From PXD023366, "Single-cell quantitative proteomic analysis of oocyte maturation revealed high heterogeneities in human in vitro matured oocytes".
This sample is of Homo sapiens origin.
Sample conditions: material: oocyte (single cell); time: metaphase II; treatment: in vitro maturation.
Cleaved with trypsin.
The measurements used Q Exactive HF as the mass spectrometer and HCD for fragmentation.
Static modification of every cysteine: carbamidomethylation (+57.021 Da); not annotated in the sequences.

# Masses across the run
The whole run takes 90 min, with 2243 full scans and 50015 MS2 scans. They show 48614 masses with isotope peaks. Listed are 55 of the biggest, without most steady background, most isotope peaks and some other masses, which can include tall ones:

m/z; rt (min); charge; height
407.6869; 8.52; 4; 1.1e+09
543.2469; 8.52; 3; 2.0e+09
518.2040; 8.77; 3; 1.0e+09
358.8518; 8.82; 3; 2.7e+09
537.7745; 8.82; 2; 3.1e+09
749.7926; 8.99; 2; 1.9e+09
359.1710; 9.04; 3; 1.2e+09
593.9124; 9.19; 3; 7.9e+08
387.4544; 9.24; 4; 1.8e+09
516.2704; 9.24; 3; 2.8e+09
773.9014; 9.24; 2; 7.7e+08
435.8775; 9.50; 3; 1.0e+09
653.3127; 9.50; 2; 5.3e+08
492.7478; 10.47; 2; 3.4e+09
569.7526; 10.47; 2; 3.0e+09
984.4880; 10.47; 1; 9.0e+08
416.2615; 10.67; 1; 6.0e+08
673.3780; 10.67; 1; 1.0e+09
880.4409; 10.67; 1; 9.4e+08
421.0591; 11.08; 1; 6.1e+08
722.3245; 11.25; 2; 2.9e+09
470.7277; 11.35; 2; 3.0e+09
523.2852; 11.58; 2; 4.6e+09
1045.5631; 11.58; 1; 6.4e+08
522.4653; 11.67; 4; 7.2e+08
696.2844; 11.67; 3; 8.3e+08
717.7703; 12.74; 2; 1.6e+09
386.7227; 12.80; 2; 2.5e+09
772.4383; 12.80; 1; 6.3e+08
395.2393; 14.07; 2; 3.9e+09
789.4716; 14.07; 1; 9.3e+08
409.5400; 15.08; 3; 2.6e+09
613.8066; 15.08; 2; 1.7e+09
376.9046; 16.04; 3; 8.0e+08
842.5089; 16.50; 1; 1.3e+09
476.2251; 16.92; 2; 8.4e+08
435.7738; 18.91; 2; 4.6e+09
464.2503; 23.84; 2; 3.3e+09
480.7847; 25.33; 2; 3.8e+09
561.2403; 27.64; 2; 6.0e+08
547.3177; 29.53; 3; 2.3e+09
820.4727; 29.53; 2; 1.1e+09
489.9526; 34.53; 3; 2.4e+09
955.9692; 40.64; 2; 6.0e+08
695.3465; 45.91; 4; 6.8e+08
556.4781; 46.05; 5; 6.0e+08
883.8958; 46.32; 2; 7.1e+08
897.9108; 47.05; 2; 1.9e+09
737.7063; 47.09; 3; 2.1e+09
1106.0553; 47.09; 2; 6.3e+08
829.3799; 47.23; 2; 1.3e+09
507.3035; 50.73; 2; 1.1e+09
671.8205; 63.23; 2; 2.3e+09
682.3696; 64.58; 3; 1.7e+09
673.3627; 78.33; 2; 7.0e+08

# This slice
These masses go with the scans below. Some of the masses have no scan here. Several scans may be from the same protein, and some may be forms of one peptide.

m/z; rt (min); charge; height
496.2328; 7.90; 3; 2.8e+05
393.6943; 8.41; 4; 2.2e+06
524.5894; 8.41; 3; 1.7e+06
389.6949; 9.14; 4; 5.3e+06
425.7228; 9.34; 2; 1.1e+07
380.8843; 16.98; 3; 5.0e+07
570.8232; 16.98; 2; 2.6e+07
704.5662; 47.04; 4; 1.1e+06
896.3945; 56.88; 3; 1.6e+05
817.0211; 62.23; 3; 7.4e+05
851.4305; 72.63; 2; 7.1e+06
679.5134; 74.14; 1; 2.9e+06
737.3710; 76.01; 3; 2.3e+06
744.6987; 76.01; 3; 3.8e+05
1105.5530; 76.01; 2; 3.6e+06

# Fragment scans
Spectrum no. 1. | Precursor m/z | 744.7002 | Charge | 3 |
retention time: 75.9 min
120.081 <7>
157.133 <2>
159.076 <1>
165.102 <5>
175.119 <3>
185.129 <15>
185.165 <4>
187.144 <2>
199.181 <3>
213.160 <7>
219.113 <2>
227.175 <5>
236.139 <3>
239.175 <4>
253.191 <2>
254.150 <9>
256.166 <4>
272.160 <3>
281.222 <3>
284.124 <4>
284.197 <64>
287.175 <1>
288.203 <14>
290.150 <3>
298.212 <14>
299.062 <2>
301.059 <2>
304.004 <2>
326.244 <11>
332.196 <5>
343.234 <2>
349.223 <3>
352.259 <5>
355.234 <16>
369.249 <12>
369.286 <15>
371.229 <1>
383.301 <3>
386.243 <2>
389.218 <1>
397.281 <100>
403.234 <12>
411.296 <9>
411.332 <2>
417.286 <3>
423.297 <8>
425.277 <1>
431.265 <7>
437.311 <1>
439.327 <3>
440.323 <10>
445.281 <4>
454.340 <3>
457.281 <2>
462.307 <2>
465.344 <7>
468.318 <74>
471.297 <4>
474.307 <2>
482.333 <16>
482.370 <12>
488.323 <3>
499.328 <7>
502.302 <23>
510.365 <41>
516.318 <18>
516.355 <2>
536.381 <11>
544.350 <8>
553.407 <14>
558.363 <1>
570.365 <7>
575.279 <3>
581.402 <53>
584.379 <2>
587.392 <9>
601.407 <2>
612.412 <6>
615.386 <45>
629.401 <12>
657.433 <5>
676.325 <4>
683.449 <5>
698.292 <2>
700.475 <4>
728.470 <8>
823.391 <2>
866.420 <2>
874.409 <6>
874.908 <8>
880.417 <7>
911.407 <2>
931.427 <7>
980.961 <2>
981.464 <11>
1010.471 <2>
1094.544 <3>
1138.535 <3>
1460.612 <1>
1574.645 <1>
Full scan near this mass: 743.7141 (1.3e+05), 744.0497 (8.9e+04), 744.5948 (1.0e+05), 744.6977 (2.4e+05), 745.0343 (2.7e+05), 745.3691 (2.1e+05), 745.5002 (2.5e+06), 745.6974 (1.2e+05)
Peptide call: no reliable match

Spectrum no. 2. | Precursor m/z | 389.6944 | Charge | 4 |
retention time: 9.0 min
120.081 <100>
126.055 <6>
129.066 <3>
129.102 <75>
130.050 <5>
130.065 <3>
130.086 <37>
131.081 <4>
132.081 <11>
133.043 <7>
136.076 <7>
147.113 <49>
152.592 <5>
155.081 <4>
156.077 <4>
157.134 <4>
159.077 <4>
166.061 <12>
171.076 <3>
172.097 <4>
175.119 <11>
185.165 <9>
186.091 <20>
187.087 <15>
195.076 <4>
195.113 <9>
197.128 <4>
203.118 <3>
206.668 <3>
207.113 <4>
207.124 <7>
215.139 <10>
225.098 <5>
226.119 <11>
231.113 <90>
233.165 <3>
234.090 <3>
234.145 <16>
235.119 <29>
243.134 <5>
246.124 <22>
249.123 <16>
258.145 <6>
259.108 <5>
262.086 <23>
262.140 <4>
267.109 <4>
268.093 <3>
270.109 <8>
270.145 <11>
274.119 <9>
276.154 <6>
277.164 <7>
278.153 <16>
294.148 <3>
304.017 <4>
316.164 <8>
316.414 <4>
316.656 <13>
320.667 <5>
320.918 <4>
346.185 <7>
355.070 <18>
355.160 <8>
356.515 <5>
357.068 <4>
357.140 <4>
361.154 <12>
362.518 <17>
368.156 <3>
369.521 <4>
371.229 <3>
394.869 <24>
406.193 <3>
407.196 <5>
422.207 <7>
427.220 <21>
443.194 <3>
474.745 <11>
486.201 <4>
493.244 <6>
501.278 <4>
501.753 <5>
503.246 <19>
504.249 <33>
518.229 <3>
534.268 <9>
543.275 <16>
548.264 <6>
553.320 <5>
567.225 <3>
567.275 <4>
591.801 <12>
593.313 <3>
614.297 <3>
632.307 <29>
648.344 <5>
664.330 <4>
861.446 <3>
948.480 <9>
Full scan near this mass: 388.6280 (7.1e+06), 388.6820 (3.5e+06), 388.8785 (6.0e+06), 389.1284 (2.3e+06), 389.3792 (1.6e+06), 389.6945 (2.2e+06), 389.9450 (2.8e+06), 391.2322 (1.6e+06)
Peptide call: EFPPHSTKPQEMK, probability 99%
Peaks accounted for: 120.081 -> imm F, 129.102 -> y1-18, 130.086 -> y1-17, 147.113 -> y1, 249.123 -> a2, 259.108 -> b2-18, 278.153 -> y2, 316.656 -> y5^2, 320.667 -> y11^4, 320.918 -> y11^4 iso1, 355.160 -> int(PQE), 362.518 -> y9^3, 394.869 -> y10^3, 407.196 -> y3, 427.220 -> y11^3, 474.745 -> y8^2, 486.201 -> int(PQEM), 518.229 -> y4-17, 534.268 -> y9-18^2, 543.275 -> y9^2, 591.801 -> y10^2, 614.297 -> y5-18, 632.307 -> y5, 648.344 -> int(PPHSTK), 861.446 -> y7, 948.480 -> y8

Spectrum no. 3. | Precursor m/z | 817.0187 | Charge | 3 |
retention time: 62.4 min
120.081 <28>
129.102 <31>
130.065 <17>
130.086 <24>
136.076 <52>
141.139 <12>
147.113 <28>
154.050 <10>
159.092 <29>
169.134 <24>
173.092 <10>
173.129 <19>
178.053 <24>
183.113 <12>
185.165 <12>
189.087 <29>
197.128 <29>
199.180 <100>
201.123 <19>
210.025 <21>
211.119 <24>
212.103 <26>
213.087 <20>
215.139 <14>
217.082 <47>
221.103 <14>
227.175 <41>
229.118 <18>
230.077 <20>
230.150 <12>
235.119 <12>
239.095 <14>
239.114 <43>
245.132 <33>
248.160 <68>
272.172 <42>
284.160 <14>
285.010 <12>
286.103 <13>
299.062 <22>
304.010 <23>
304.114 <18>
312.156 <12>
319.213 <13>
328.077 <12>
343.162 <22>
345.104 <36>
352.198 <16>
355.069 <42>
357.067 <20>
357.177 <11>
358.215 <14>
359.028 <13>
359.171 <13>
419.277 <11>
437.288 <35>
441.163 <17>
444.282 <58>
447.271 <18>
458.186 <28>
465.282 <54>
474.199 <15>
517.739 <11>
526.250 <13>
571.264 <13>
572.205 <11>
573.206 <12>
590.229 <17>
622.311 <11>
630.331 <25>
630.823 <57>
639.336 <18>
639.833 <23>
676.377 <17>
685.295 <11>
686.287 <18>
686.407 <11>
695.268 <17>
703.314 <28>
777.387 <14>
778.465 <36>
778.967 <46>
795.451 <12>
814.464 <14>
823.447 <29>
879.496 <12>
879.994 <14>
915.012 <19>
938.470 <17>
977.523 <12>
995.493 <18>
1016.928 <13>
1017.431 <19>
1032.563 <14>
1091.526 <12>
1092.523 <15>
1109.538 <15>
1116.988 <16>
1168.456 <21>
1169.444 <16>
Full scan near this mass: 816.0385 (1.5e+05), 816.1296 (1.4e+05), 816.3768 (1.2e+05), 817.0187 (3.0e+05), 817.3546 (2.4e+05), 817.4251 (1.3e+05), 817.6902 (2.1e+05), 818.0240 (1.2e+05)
Peptide call: SESLDDGSPCTDWYQELPVTK and a sodium ion in place of a proton (+21.982 Da), position not fixed by the fragments, probability 90%
Peaks accounted for: 129.102 -> y1-18, 130.086 -> y1-17, 136.076 -> imm Y, 147.113 -> y1, 159.092 -> imm W, 189.087 -> a2, 217.082 -> b2, 230.150 -> y2-18, 248.160 -> y2, 286.103 -> b3-18, 304.114 -> b3, 444.282 -> y4, 686.407 -> y6, 814.464 -> y7, 977.523 -> y8, 1016.928 -> y17^2, 1017.431 -> y17^2 iso1, 1116.988 -> y19^2

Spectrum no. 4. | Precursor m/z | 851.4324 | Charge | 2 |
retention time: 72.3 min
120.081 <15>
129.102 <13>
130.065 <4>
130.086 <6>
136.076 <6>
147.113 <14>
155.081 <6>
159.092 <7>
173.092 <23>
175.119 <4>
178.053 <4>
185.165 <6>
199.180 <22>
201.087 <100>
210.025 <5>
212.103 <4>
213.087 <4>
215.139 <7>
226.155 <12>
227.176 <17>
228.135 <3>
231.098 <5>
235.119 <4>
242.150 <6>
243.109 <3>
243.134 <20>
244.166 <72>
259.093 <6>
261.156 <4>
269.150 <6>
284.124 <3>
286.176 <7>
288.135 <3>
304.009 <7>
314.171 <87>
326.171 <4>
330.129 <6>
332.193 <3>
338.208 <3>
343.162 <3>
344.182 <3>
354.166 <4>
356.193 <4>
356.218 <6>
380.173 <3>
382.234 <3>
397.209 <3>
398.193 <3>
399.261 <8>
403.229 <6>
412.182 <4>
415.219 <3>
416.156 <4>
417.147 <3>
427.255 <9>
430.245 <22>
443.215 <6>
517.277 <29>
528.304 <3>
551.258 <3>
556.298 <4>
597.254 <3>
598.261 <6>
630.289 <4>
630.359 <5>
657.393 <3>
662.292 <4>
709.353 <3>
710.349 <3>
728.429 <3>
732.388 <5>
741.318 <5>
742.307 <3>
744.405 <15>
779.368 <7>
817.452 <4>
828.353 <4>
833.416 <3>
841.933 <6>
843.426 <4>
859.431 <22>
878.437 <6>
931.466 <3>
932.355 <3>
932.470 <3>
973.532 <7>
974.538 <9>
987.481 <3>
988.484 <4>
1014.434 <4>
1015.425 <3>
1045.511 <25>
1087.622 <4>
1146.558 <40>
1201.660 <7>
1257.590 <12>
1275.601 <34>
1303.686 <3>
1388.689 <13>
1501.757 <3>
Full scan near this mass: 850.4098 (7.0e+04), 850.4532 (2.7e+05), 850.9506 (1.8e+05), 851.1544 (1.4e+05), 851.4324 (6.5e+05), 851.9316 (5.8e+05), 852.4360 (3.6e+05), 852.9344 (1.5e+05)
Peptide call: AELLETWDNISWPK, probability 99%
Peaks accounted for: 129.102 -> y1-18, 130.086 -> y1-17, 147.113 -> y1, 159.092 -> imm W, 173.092 -> a2, 199.180 -> int(LL-28), 201.087 -> b2, 213.087 -> int(ET-18), 215.139 -> int(EL-28), 226.155 -> y2-18, 227.176 -> int(LL), 228.135 -> int(NI), 231.098 -> int(ET), 243.134 -> int(EL), 244.166 -> y2, 286.176 -> a3, 288.135 -> int(TW), 314.171 -> b3, 326.171 -> int(LET-18), 338.208 -> int(ELL-18), 343.162 -> int(DNI), 344.182 -> int(LET), 356.218 -> int(ELL), 399.261 -> a4, 416.156 -> int(WDN), 427.255 -> b4, 430.245 -> y3, 517.277 -> y4, 528.304 -> a5, 556.298 -> b5, 630.359 -> y5, 744.405 -> y6, 843.426 -> b7, 859.431 -> y7, 1045.511 -> y8, 1146.558 -> y9, 1257.590 -> y10-18, 1275.601 -> y10, 1388.689 -> y11, 1501.757 -> y12

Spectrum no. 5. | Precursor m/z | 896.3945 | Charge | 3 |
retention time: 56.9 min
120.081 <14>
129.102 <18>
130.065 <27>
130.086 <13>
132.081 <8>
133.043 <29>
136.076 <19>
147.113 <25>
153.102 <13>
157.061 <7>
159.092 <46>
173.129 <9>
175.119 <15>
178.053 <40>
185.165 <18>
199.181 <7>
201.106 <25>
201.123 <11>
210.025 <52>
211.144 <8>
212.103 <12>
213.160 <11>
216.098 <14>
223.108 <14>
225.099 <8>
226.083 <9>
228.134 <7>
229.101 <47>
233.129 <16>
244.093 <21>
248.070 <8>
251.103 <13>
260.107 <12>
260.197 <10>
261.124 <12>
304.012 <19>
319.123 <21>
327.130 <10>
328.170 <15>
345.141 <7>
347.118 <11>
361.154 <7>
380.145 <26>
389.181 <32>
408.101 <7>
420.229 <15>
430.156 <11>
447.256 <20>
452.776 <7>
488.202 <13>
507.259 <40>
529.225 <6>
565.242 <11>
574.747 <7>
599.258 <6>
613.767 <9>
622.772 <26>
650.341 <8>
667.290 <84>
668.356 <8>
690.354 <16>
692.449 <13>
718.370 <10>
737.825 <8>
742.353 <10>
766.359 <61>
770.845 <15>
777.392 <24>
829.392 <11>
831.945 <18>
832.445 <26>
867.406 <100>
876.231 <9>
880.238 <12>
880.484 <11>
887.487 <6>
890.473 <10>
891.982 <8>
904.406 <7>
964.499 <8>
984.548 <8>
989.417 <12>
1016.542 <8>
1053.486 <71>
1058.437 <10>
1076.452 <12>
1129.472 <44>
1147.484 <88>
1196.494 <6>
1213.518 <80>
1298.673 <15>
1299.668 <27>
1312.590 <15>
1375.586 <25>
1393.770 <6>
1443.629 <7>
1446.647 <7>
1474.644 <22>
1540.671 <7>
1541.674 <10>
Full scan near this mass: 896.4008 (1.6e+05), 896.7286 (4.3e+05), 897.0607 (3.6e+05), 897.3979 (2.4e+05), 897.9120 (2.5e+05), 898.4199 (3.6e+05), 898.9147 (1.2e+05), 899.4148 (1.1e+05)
Peptide call: NETLFHSCSAPMVCWTVCSCLK, probability 99%
Peaks accounted for: 120.081 -> imm F, 129.102 -> y1-18, 130.086 -> y1-17, 133.043 -> imm C(cam), 147.113 -> y1, 159.092 -> imm W, 173.129 -> int(TV-28), 201.106 -> int(PM-28), 201.123 -> int(TV), 216.098 -> a2, 225.099 -> int(HS), 226.083 -> b2-18, 229.101 -> int(PM), 244.093 -> b2, 248.070 -> int(SC), 260.107 -> int(VC), 260.197 -> y2, 319.123 -> int(CW-28), 327.130 -> b3-18, 328.170 -> int(PMV), 345.141 -> b3, 347.118 -> int(CW), 361.154 -> int(TVC), 408.101 -> int(CSC), 420.229 -> y3, 488.202 -> int(PMVC), 507.259 -> y4, 565.242 -> b10-18^2, 613.767 -> b11-18^2, 622.772 -> b11^2, 667.290 -> y5, 737.825 -> b13^2, 742.353 -> b6, 766.359 -> y6, 770.845 -> y12^2, 829.392 -> b7, 867.406 -> y7, 989.417 -> b8, 1053.486 -> y8, 1058.437 -> b9-18, 1076.452 -> b9, 1129.472 -> b10-18, 1147.484 -> b10, 1196.494 -> y9-17, 1213.518 -> y9, 1312.590 -> y10, 1375.586 -> b12, 1443.629 -> y11, 1446.647 -> a13, 1474.644 -> b13, 1540.671 -> y12, 1541.674 -> y12 iso1

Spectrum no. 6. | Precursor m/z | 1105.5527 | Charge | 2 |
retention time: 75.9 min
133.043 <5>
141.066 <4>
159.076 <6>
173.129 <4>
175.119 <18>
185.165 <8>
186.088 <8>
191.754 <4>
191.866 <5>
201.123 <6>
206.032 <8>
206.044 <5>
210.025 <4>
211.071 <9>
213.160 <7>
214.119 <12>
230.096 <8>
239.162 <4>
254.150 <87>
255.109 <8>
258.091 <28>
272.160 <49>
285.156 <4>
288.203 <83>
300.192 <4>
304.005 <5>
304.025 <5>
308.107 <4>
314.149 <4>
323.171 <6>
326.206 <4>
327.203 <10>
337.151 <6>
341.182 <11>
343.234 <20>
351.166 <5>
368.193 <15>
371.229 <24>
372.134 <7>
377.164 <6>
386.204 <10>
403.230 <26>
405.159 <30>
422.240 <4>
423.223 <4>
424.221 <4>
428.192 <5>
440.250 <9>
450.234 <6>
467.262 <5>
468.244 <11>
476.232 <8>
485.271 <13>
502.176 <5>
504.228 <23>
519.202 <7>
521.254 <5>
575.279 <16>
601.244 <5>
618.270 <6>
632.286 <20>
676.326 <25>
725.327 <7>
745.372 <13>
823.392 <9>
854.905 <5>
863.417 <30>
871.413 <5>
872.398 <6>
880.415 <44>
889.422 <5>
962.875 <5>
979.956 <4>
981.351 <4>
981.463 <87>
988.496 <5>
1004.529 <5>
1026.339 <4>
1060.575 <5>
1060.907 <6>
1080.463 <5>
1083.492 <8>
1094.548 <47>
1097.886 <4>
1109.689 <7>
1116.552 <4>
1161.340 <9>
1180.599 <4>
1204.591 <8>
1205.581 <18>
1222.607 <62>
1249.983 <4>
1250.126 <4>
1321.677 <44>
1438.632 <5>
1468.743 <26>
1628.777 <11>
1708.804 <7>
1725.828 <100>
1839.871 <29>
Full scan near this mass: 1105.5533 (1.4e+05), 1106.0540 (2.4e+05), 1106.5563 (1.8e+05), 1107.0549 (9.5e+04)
Peptide call: ASLVNPCFVQITGFTGDDLR, probability 99%
Peaks accounted for: 133.043 -> imm C(cam), 141.066 -> b2-18, 159.076 -> b2, 173.129 -> int(SL-28), 175.119 -> y1, 185.165 -> int(LV-28), 201.123 -> int(SL), 213.160 -> int(LV), 214.119 -> int(VN), 230.096 -> int(PC-28), 254.150 -> b3-18, 258.091 -> int(PC), 272.160 -> b3, 288.203 -> y2, 300.192 -> int(SLV), 308.107 -> int(CF), 327.203 -> int(LVN), 343.234 -> a4, 371.229 -> b4, 372.134 -> int(NPC), 386.204 -> y3-17, 403.230 -> y3, 405.159 -> int(PCF), 467.262 -> b5-18, 468.244 -> b5-17, 485.271 -> b5, 504.228 -> int(PCFV), 519.202 -> int(NPCF), 575.279 -> y5, 632.286 -> int(PCFVQ), 676.326 -> y6, 725.327 -> b7-17, 745.372 -> int(PCFVQI), 823.392 -> y7, 854.905 -> y15-17^2, 863.417 -> y15^2, 871.413 -> b8-18, 872.398 -> b8-17, 880.415 -> y8, 889.422 -> b8, 981.463 -> y9, 988.496 -> b9, 1094.548 -> y10, 1116.552 -> b10, 1204.591 -> y11-18, 1205.581 -> y11-17, 1222.607 -> y11, 1321.677 -> y12, 1468.743 -> y13, 1628.777 -> y14, 1708.804 -> y15-17, 1725.828 -> y15, 1839.871 -> y16

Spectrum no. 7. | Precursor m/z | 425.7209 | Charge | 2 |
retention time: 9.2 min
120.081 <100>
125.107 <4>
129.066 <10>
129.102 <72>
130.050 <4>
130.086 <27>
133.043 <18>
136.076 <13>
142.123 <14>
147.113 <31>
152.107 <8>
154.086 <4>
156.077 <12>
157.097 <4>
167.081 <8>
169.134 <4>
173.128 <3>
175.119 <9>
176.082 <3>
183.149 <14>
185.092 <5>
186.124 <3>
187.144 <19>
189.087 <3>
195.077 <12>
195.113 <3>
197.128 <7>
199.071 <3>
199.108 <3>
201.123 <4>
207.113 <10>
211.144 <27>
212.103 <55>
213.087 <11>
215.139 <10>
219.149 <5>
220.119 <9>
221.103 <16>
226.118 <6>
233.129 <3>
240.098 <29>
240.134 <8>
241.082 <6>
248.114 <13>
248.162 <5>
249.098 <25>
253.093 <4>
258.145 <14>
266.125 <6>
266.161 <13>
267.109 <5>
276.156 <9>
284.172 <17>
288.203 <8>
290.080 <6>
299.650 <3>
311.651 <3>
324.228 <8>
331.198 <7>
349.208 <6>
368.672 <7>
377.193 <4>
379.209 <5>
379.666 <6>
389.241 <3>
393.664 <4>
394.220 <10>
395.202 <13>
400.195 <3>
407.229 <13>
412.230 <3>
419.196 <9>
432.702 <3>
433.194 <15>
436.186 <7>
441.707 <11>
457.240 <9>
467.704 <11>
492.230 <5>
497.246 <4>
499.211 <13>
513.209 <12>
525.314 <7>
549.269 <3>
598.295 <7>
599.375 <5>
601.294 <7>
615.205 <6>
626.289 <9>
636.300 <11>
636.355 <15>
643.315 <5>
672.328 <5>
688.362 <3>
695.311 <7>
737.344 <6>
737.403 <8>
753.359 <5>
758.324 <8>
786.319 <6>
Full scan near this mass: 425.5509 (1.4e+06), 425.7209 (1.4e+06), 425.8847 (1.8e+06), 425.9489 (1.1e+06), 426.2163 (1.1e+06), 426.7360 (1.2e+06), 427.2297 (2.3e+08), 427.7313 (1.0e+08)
Peptide call: LTSLCEK, probability 75%; alternatively LTSICEK, probability 15%
Peaks accounted for (top candidate): 129.102 -> y1-18, 130.086 -> y1-17, 133.043 -> imm C(cam), 147.113 -> y1, 187.144 -> a2, 197.128 -> b2-18, 215.139 -> b2, 258.145 -> y2-18, 276.156 -> y2, 436.186 -> y3, 549.269 -> y4, 636.300 -> y5, 737.344 -> y6

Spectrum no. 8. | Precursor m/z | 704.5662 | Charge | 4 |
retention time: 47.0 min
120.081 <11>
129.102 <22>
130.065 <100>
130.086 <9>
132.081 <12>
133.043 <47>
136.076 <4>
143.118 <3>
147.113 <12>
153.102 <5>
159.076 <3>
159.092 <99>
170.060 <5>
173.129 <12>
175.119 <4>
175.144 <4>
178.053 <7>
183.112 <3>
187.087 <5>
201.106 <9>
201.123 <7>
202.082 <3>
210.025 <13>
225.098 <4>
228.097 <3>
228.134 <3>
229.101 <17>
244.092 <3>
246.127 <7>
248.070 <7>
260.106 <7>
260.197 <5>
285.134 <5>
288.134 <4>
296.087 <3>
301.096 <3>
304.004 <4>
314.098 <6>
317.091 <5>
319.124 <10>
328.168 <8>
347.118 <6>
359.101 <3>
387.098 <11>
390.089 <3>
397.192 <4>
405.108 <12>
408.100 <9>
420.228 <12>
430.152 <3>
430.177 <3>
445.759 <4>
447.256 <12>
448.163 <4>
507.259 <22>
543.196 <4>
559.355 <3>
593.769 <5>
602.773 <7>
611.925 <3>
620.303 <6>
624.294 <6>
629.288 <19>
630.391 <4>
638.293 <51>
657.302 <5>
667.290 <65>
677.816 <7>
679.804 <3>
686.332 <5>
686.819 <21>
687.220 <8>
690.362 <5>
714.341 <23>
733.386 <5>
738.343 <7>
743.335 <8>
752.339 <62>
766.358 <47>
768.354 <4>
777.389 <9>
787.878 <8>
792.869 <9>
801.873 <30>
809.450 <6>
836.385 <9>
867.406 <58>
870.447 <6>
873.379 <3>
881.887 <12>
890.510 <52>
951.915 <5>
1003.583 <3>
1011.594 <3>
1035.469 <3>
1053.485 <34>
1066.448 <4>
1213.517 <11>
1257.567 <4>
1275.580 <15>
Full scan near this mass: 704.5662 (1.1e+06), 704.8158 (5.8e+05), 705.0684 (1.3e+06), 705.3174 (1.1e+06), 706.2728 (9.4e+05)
Against scan 5, this peptide measures about 128.07 Da heavier. Recurring here: that scan's y2, y3, y4, y5, y6, y7, y8 and y9. Moved by the same mass, divided by the ion's charge: that scan's b6 to 870.447 (b7 here), b10 to 1275.580 (b11 here), b11^2 to 686.819 (b12^2 here), b13^2 to 801.873 (b14^2 here).
Peptide call: KNETLFHSCSAPMVCWTVCSCLK, probability 99%
Peaks accounted for: 120.081 -> imm F, 129.102 -> y1-18, 130.086 -> y1-17, 133.043 -> imm C(cam), 147.113 -> y1, 159.076 -> int(SA), 159.092 -> imm W, 173.129 -> int(TV-28), 183.112 -> int(TV-18), 201.106 -> int(PM-28), 201.123 -> int(TV), 225.098 -> int(HS), 229.101 -> int(PM), 244.092 -> int(NE), 248.070 -> int(SC), 260.106 -> int(VC), 260.197 -> y2, 285.134 -> int(FH), 288.134 -> int(WT), 319.124 -> int(CW-28), 328.168 -> int(PMV), 347.118 -> int(CW), 390.089 -> int(CSC-18), 408.100 -> int(CSC), 420.228 -> y3, 430.152 -> int(CWT-18), 448.163 -> int(CWT), 507.259 -> y4, 593.769 -> b10-18^2, 602.773 -> b10^2, 629.288 -> b11-18^2, 638.293 -> b11^2, 667.290 -> y5, 677.816 -> b12-18^2, 686.819 -> b12^2, 733.386 -> b6, 743.335 -> b13-18^2, 752.339 -> b13^2, 766.358 -> y6, 792.869 -> b14-18^2, 801.873 -> b14^2, 867.406 -> y7, 870.447 -> b7, 873.379 -> b15-17^2, 881.887 -> b15^2, 1035.469 -> y8-18, 1053.485 -> y8, 1213.517 -> y9, 1257.567 -> b11-18, 1275.580 -> b11

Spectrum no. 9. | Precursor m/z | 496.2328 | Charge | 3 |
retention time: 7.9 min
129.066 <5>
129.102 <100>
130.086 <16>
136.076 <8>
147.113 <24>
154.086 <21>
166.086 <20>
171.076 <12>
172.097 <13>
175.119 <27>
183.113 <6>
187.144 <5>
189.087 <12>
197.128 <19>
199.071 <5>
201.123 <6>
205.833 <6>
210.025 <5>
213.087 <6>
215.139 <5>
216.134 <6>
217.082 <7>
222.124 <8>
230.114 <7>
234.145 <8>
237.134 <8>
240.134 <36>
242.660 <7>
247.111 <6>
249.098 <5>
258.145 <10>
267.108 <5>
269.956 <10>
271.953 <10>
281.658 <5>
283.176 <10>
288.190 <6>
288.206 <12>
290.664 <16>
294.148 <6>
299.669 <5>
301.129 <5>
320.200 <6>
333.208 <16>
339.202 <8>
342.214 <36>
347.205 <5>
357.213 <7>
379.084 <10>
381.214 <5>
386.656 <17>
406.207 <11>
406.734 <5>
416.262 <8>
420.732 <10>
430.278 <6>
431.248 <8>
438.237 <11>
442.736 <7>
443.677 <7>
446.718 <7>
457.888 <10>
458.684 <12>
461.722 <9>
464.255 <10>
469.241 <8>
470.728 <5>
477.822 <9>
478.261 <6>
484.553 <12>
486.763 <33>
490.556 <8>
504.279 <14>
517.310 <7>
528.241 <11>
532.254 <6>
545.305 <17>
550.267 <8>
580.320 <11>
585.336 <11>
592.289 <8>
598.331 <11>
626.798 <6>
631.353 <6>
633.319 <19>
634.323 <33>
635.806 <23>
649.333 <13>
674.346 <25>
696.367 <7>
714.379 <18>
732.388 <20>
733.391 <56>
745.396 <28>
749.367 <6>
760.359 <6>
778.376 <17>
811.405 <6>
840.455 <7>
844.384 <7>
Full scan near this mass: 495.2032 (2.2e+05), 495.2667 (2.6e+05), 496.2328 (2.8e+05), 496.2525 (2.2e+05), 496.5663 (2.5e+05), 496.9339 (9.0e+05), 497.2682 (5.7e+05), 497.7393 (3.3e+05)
Peptide call: N(+0.98)TSKDEHEELQR, probability 95%
Peaks accounted for: 175.119 -> y1, 189.087 -> a2, 199.071 -> b2-18, 217.082 -> b2, 406.207 -> y6^2, 416.262 -> y3, 457.888 -> y11^3, 461.722 -> y7-18^2, 470.728 -> y7^2, 490.556 -> precursor-17^3, 528.241 -> y8^2, 545.305 -> y4, 592.289 -> y9^2, 626.798 -> y10-18^2, 635.806 -> y10^2, 674.346 -> y5, 811.405 -> y6

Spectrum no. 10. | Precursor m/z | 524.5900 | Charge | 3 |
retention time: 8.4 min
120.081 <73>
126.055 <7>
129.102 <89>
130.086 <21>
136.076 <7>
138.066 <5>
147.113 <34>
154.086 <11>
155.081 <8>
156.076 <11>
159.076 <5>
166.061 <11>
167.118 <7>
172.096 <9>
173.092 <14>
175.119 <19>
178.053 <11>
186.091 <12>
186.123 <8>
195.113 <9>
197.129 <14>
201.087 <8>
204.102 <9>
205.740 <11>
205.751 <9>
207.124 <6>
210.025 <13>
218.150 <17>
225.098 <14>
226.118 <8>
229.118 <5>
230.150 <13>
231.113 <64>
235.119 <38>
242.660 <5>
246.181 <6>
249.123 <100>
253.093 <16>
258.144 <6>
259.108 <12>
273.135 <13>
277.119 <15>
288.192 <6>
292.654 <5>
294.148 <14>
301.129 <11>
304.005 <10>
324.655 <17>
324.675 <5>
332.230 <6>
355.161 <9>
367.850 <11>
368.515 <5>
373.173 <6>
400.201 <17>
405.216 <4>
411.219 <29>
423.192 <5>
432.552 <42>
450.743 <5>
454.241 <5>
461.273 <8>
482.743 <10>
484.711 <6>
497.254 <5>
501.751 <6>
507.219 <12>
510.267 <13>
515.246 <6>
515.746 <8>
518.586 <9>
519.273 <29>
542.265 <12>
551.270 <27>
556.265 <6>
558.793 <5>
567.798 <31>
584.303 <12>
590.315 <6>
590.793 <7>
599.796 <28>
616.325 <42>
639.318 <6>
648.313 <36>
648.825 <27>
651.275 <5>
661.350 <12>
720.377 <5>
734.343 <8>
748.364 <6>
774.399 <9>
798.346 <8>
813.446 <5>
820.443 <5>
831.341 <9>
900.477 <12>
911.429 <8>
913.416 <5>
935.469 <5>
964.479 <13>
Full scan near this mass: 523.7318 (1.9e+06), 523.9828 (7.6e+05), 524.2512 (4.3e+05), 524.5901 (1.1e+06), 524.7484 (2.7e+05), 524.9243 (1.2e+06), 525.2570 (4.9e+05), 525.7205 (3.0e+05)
Relative to scan 2, the neutral mass is about 16.00 Da heavier. Shared peaks include scan 2's y1. Moved by the same mass, divided by the ion's charge: that scan's y2 to 294.148, y3 to 423.192, y5^2 to 324.655, y8 to 964.479, y8^2 to 482.743.
Peptide call: EFPPHSTKPQEM(+15.99)K, probability 99%
Peaks accounted for: 120.081 -> imm F, 129.102 -> y1-18, 130.086 -> y1-17, 147.113 -> y1, 230.150 -> y2-64, 249.123 -> a2, 259.108 -> b2-18, 277.119 -> b2, 292.654 -> y5-64^2, 294.148 -> y2, 324.655 -> y5^2, 355.161 -> int(PQE), 400.201 -> y10^3, 423.192 -> y3, 432.552 -> y11^3, 450.743 -> y8-64^2, 454.241 -> int(HSTK), 482.743 -> y8^2, 518.586 -> precursor-18^3, 519.273 -> y9-64^2, 542.265 -> y9-18^2, 551.270 -> y9^2, 567.798 -> y10-64^2, 584.303 -> y5-64, 590.793 -> y10-18^2, 599.796 -> y10^2, 639.318 -> y11-18^2, 813.446 -> y7-64, 900.477 -> y8-64, 964.479 -> y8

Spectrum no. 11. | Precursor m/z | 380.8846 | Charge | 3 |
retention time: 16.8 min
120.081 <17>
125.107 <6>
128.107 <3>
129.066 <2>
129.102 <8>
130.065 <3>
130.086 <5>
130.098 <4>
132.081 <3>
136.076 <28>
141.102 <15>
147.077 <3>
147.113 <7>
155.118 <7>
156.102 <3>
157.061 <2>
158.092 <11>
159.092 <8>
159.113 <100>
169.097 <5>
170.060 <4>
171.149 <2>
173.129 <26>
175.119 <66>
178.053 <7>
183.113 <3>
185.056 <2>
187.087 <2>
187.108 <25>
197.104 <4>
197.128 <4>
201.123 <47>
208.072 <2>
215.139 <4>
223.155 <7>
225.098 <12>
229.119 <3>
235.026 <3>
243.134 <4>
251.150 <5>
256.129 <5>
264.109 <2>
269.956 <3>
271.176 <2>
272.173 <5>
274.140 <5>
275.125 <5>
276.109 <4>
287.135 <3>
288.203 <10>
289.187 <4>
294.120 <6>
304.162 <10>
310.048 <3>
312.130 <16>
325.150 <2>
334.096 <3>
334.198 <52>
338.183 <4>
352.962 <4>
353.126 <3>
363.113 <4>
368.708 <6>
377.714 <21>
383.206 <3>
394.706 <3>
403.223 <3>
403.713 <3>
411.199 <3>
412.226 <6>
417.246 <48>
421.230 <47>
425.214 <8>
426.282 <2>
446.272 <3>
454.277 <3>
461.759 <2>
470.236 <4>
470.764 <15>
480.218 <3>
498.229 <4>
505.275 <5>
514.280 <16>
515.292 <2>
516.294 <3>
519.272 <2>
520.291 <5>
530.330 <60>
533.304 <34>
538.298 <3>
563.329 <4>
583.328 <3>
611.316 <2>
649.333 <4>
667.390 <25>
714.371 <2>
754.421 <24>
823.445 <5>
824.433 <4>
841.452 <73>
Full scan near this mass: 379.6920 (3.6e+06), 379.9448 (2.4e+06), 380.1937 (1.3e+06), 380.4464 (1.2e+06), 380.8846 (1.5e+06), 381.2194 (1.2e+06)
Peptide call: LSVSSHILER, probability 99%
Peaks accounted for: 158.092 -> y1-17, 159.113 -> int(SV-28), 169.097 -> int(SV-18), 173.129 -> a2, 175.119 -> y1, 183.113 -> b2-18, 187.108 -> int(SV), 197.104 -> int(SH-28), 201.123 -> b2, 215.139 -> int(LE-28), 223.155 -> int(HI-28), 225.098 -> int(SH), 243.134 -> int(LE), 251.150 -> int(HI), 256.129 -> int(SVS-18), 274.140 -> int(SVS), 287.135 -> y2-17, 294.120 -> int(SSH-18), 304.162 -> y2, 312.130 -> int(SSH), 334.198 -> y5^2, 338.183 -> int(SHI), 368.708 -> y6-18^2, 377.714 -> y6^2, 411.199 -> int(VSSH), 412.226 -> y7-18^2, 417.246 -> y3, 421.230 -> y7^2, 425.214 -> int(SSHI), 461.759 -> y8-18^2, 470.764 -> y8^2, 505.275 -> y9-18^2, 514.280 -> y9^2, 530.330 -> y4, 611.316 -> b6, 667.390 -> y5, 754.421 -> y6, 823.445 -> y7-18, 824.433 -> y7-17, 841.452 -> y7

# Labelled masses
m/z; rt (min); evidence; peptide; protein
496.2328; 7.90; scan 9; N(+0.98)TSKDEHEELQR; NLRP13
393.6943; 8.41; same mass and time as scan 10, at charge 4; EFPPHSTKPQEM(+15.99)K; NLRP13
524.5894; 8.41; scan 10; EFPPHSTKPQEM(+15.99)K; NLRP13
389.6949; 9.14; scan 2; EFPPHSTKPQEMK; NLRP13
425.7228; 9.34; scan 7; LTSLCEK (I or L uncertain); NLRP13 (or a close relative)
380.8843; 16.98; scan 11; LSVSSHILER; NLRP13
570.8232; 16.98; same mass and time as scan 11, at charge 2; LSVSSHILER; NLRP13
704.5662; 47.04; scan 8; KNETLFHSCSAPMVCWTVCSCLK; NLRP13
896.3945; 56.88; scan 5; NETLFHSCSAPMVCWTVCSCLK; NLRP13
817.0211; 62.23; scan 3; SESLDDGSPCTDWYQELPVTK and a sodium ion in place of a proton (+21.982 Da), position not fixed by the fragments; NLRP13
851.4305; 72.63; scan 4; AELLETWDNISWPK; NLRP13
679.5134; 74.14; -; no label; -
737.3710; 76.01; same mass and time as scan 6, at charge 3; ASLVNPCFVQITGFTGDDLR; NLRP13
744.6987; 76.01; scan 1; no label; -
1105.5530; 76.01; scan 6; ASLVNPCFVQITGFTGDDLR; NLRP13

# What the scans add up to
- Scans 2, 3, 4, 5, 6, 7, 8, 9, 10 and 11: 9 peptides of NACHT, LRR and PYD domains-containing protein 13 (NLRP13, Q86W25). These scans cover residues 94-100, 186-199, 206-217, 323-343, 373-392, 414-436, 555-567 and 689-698 of its 1043 residues. 1 of the peptides could also come from a close relative.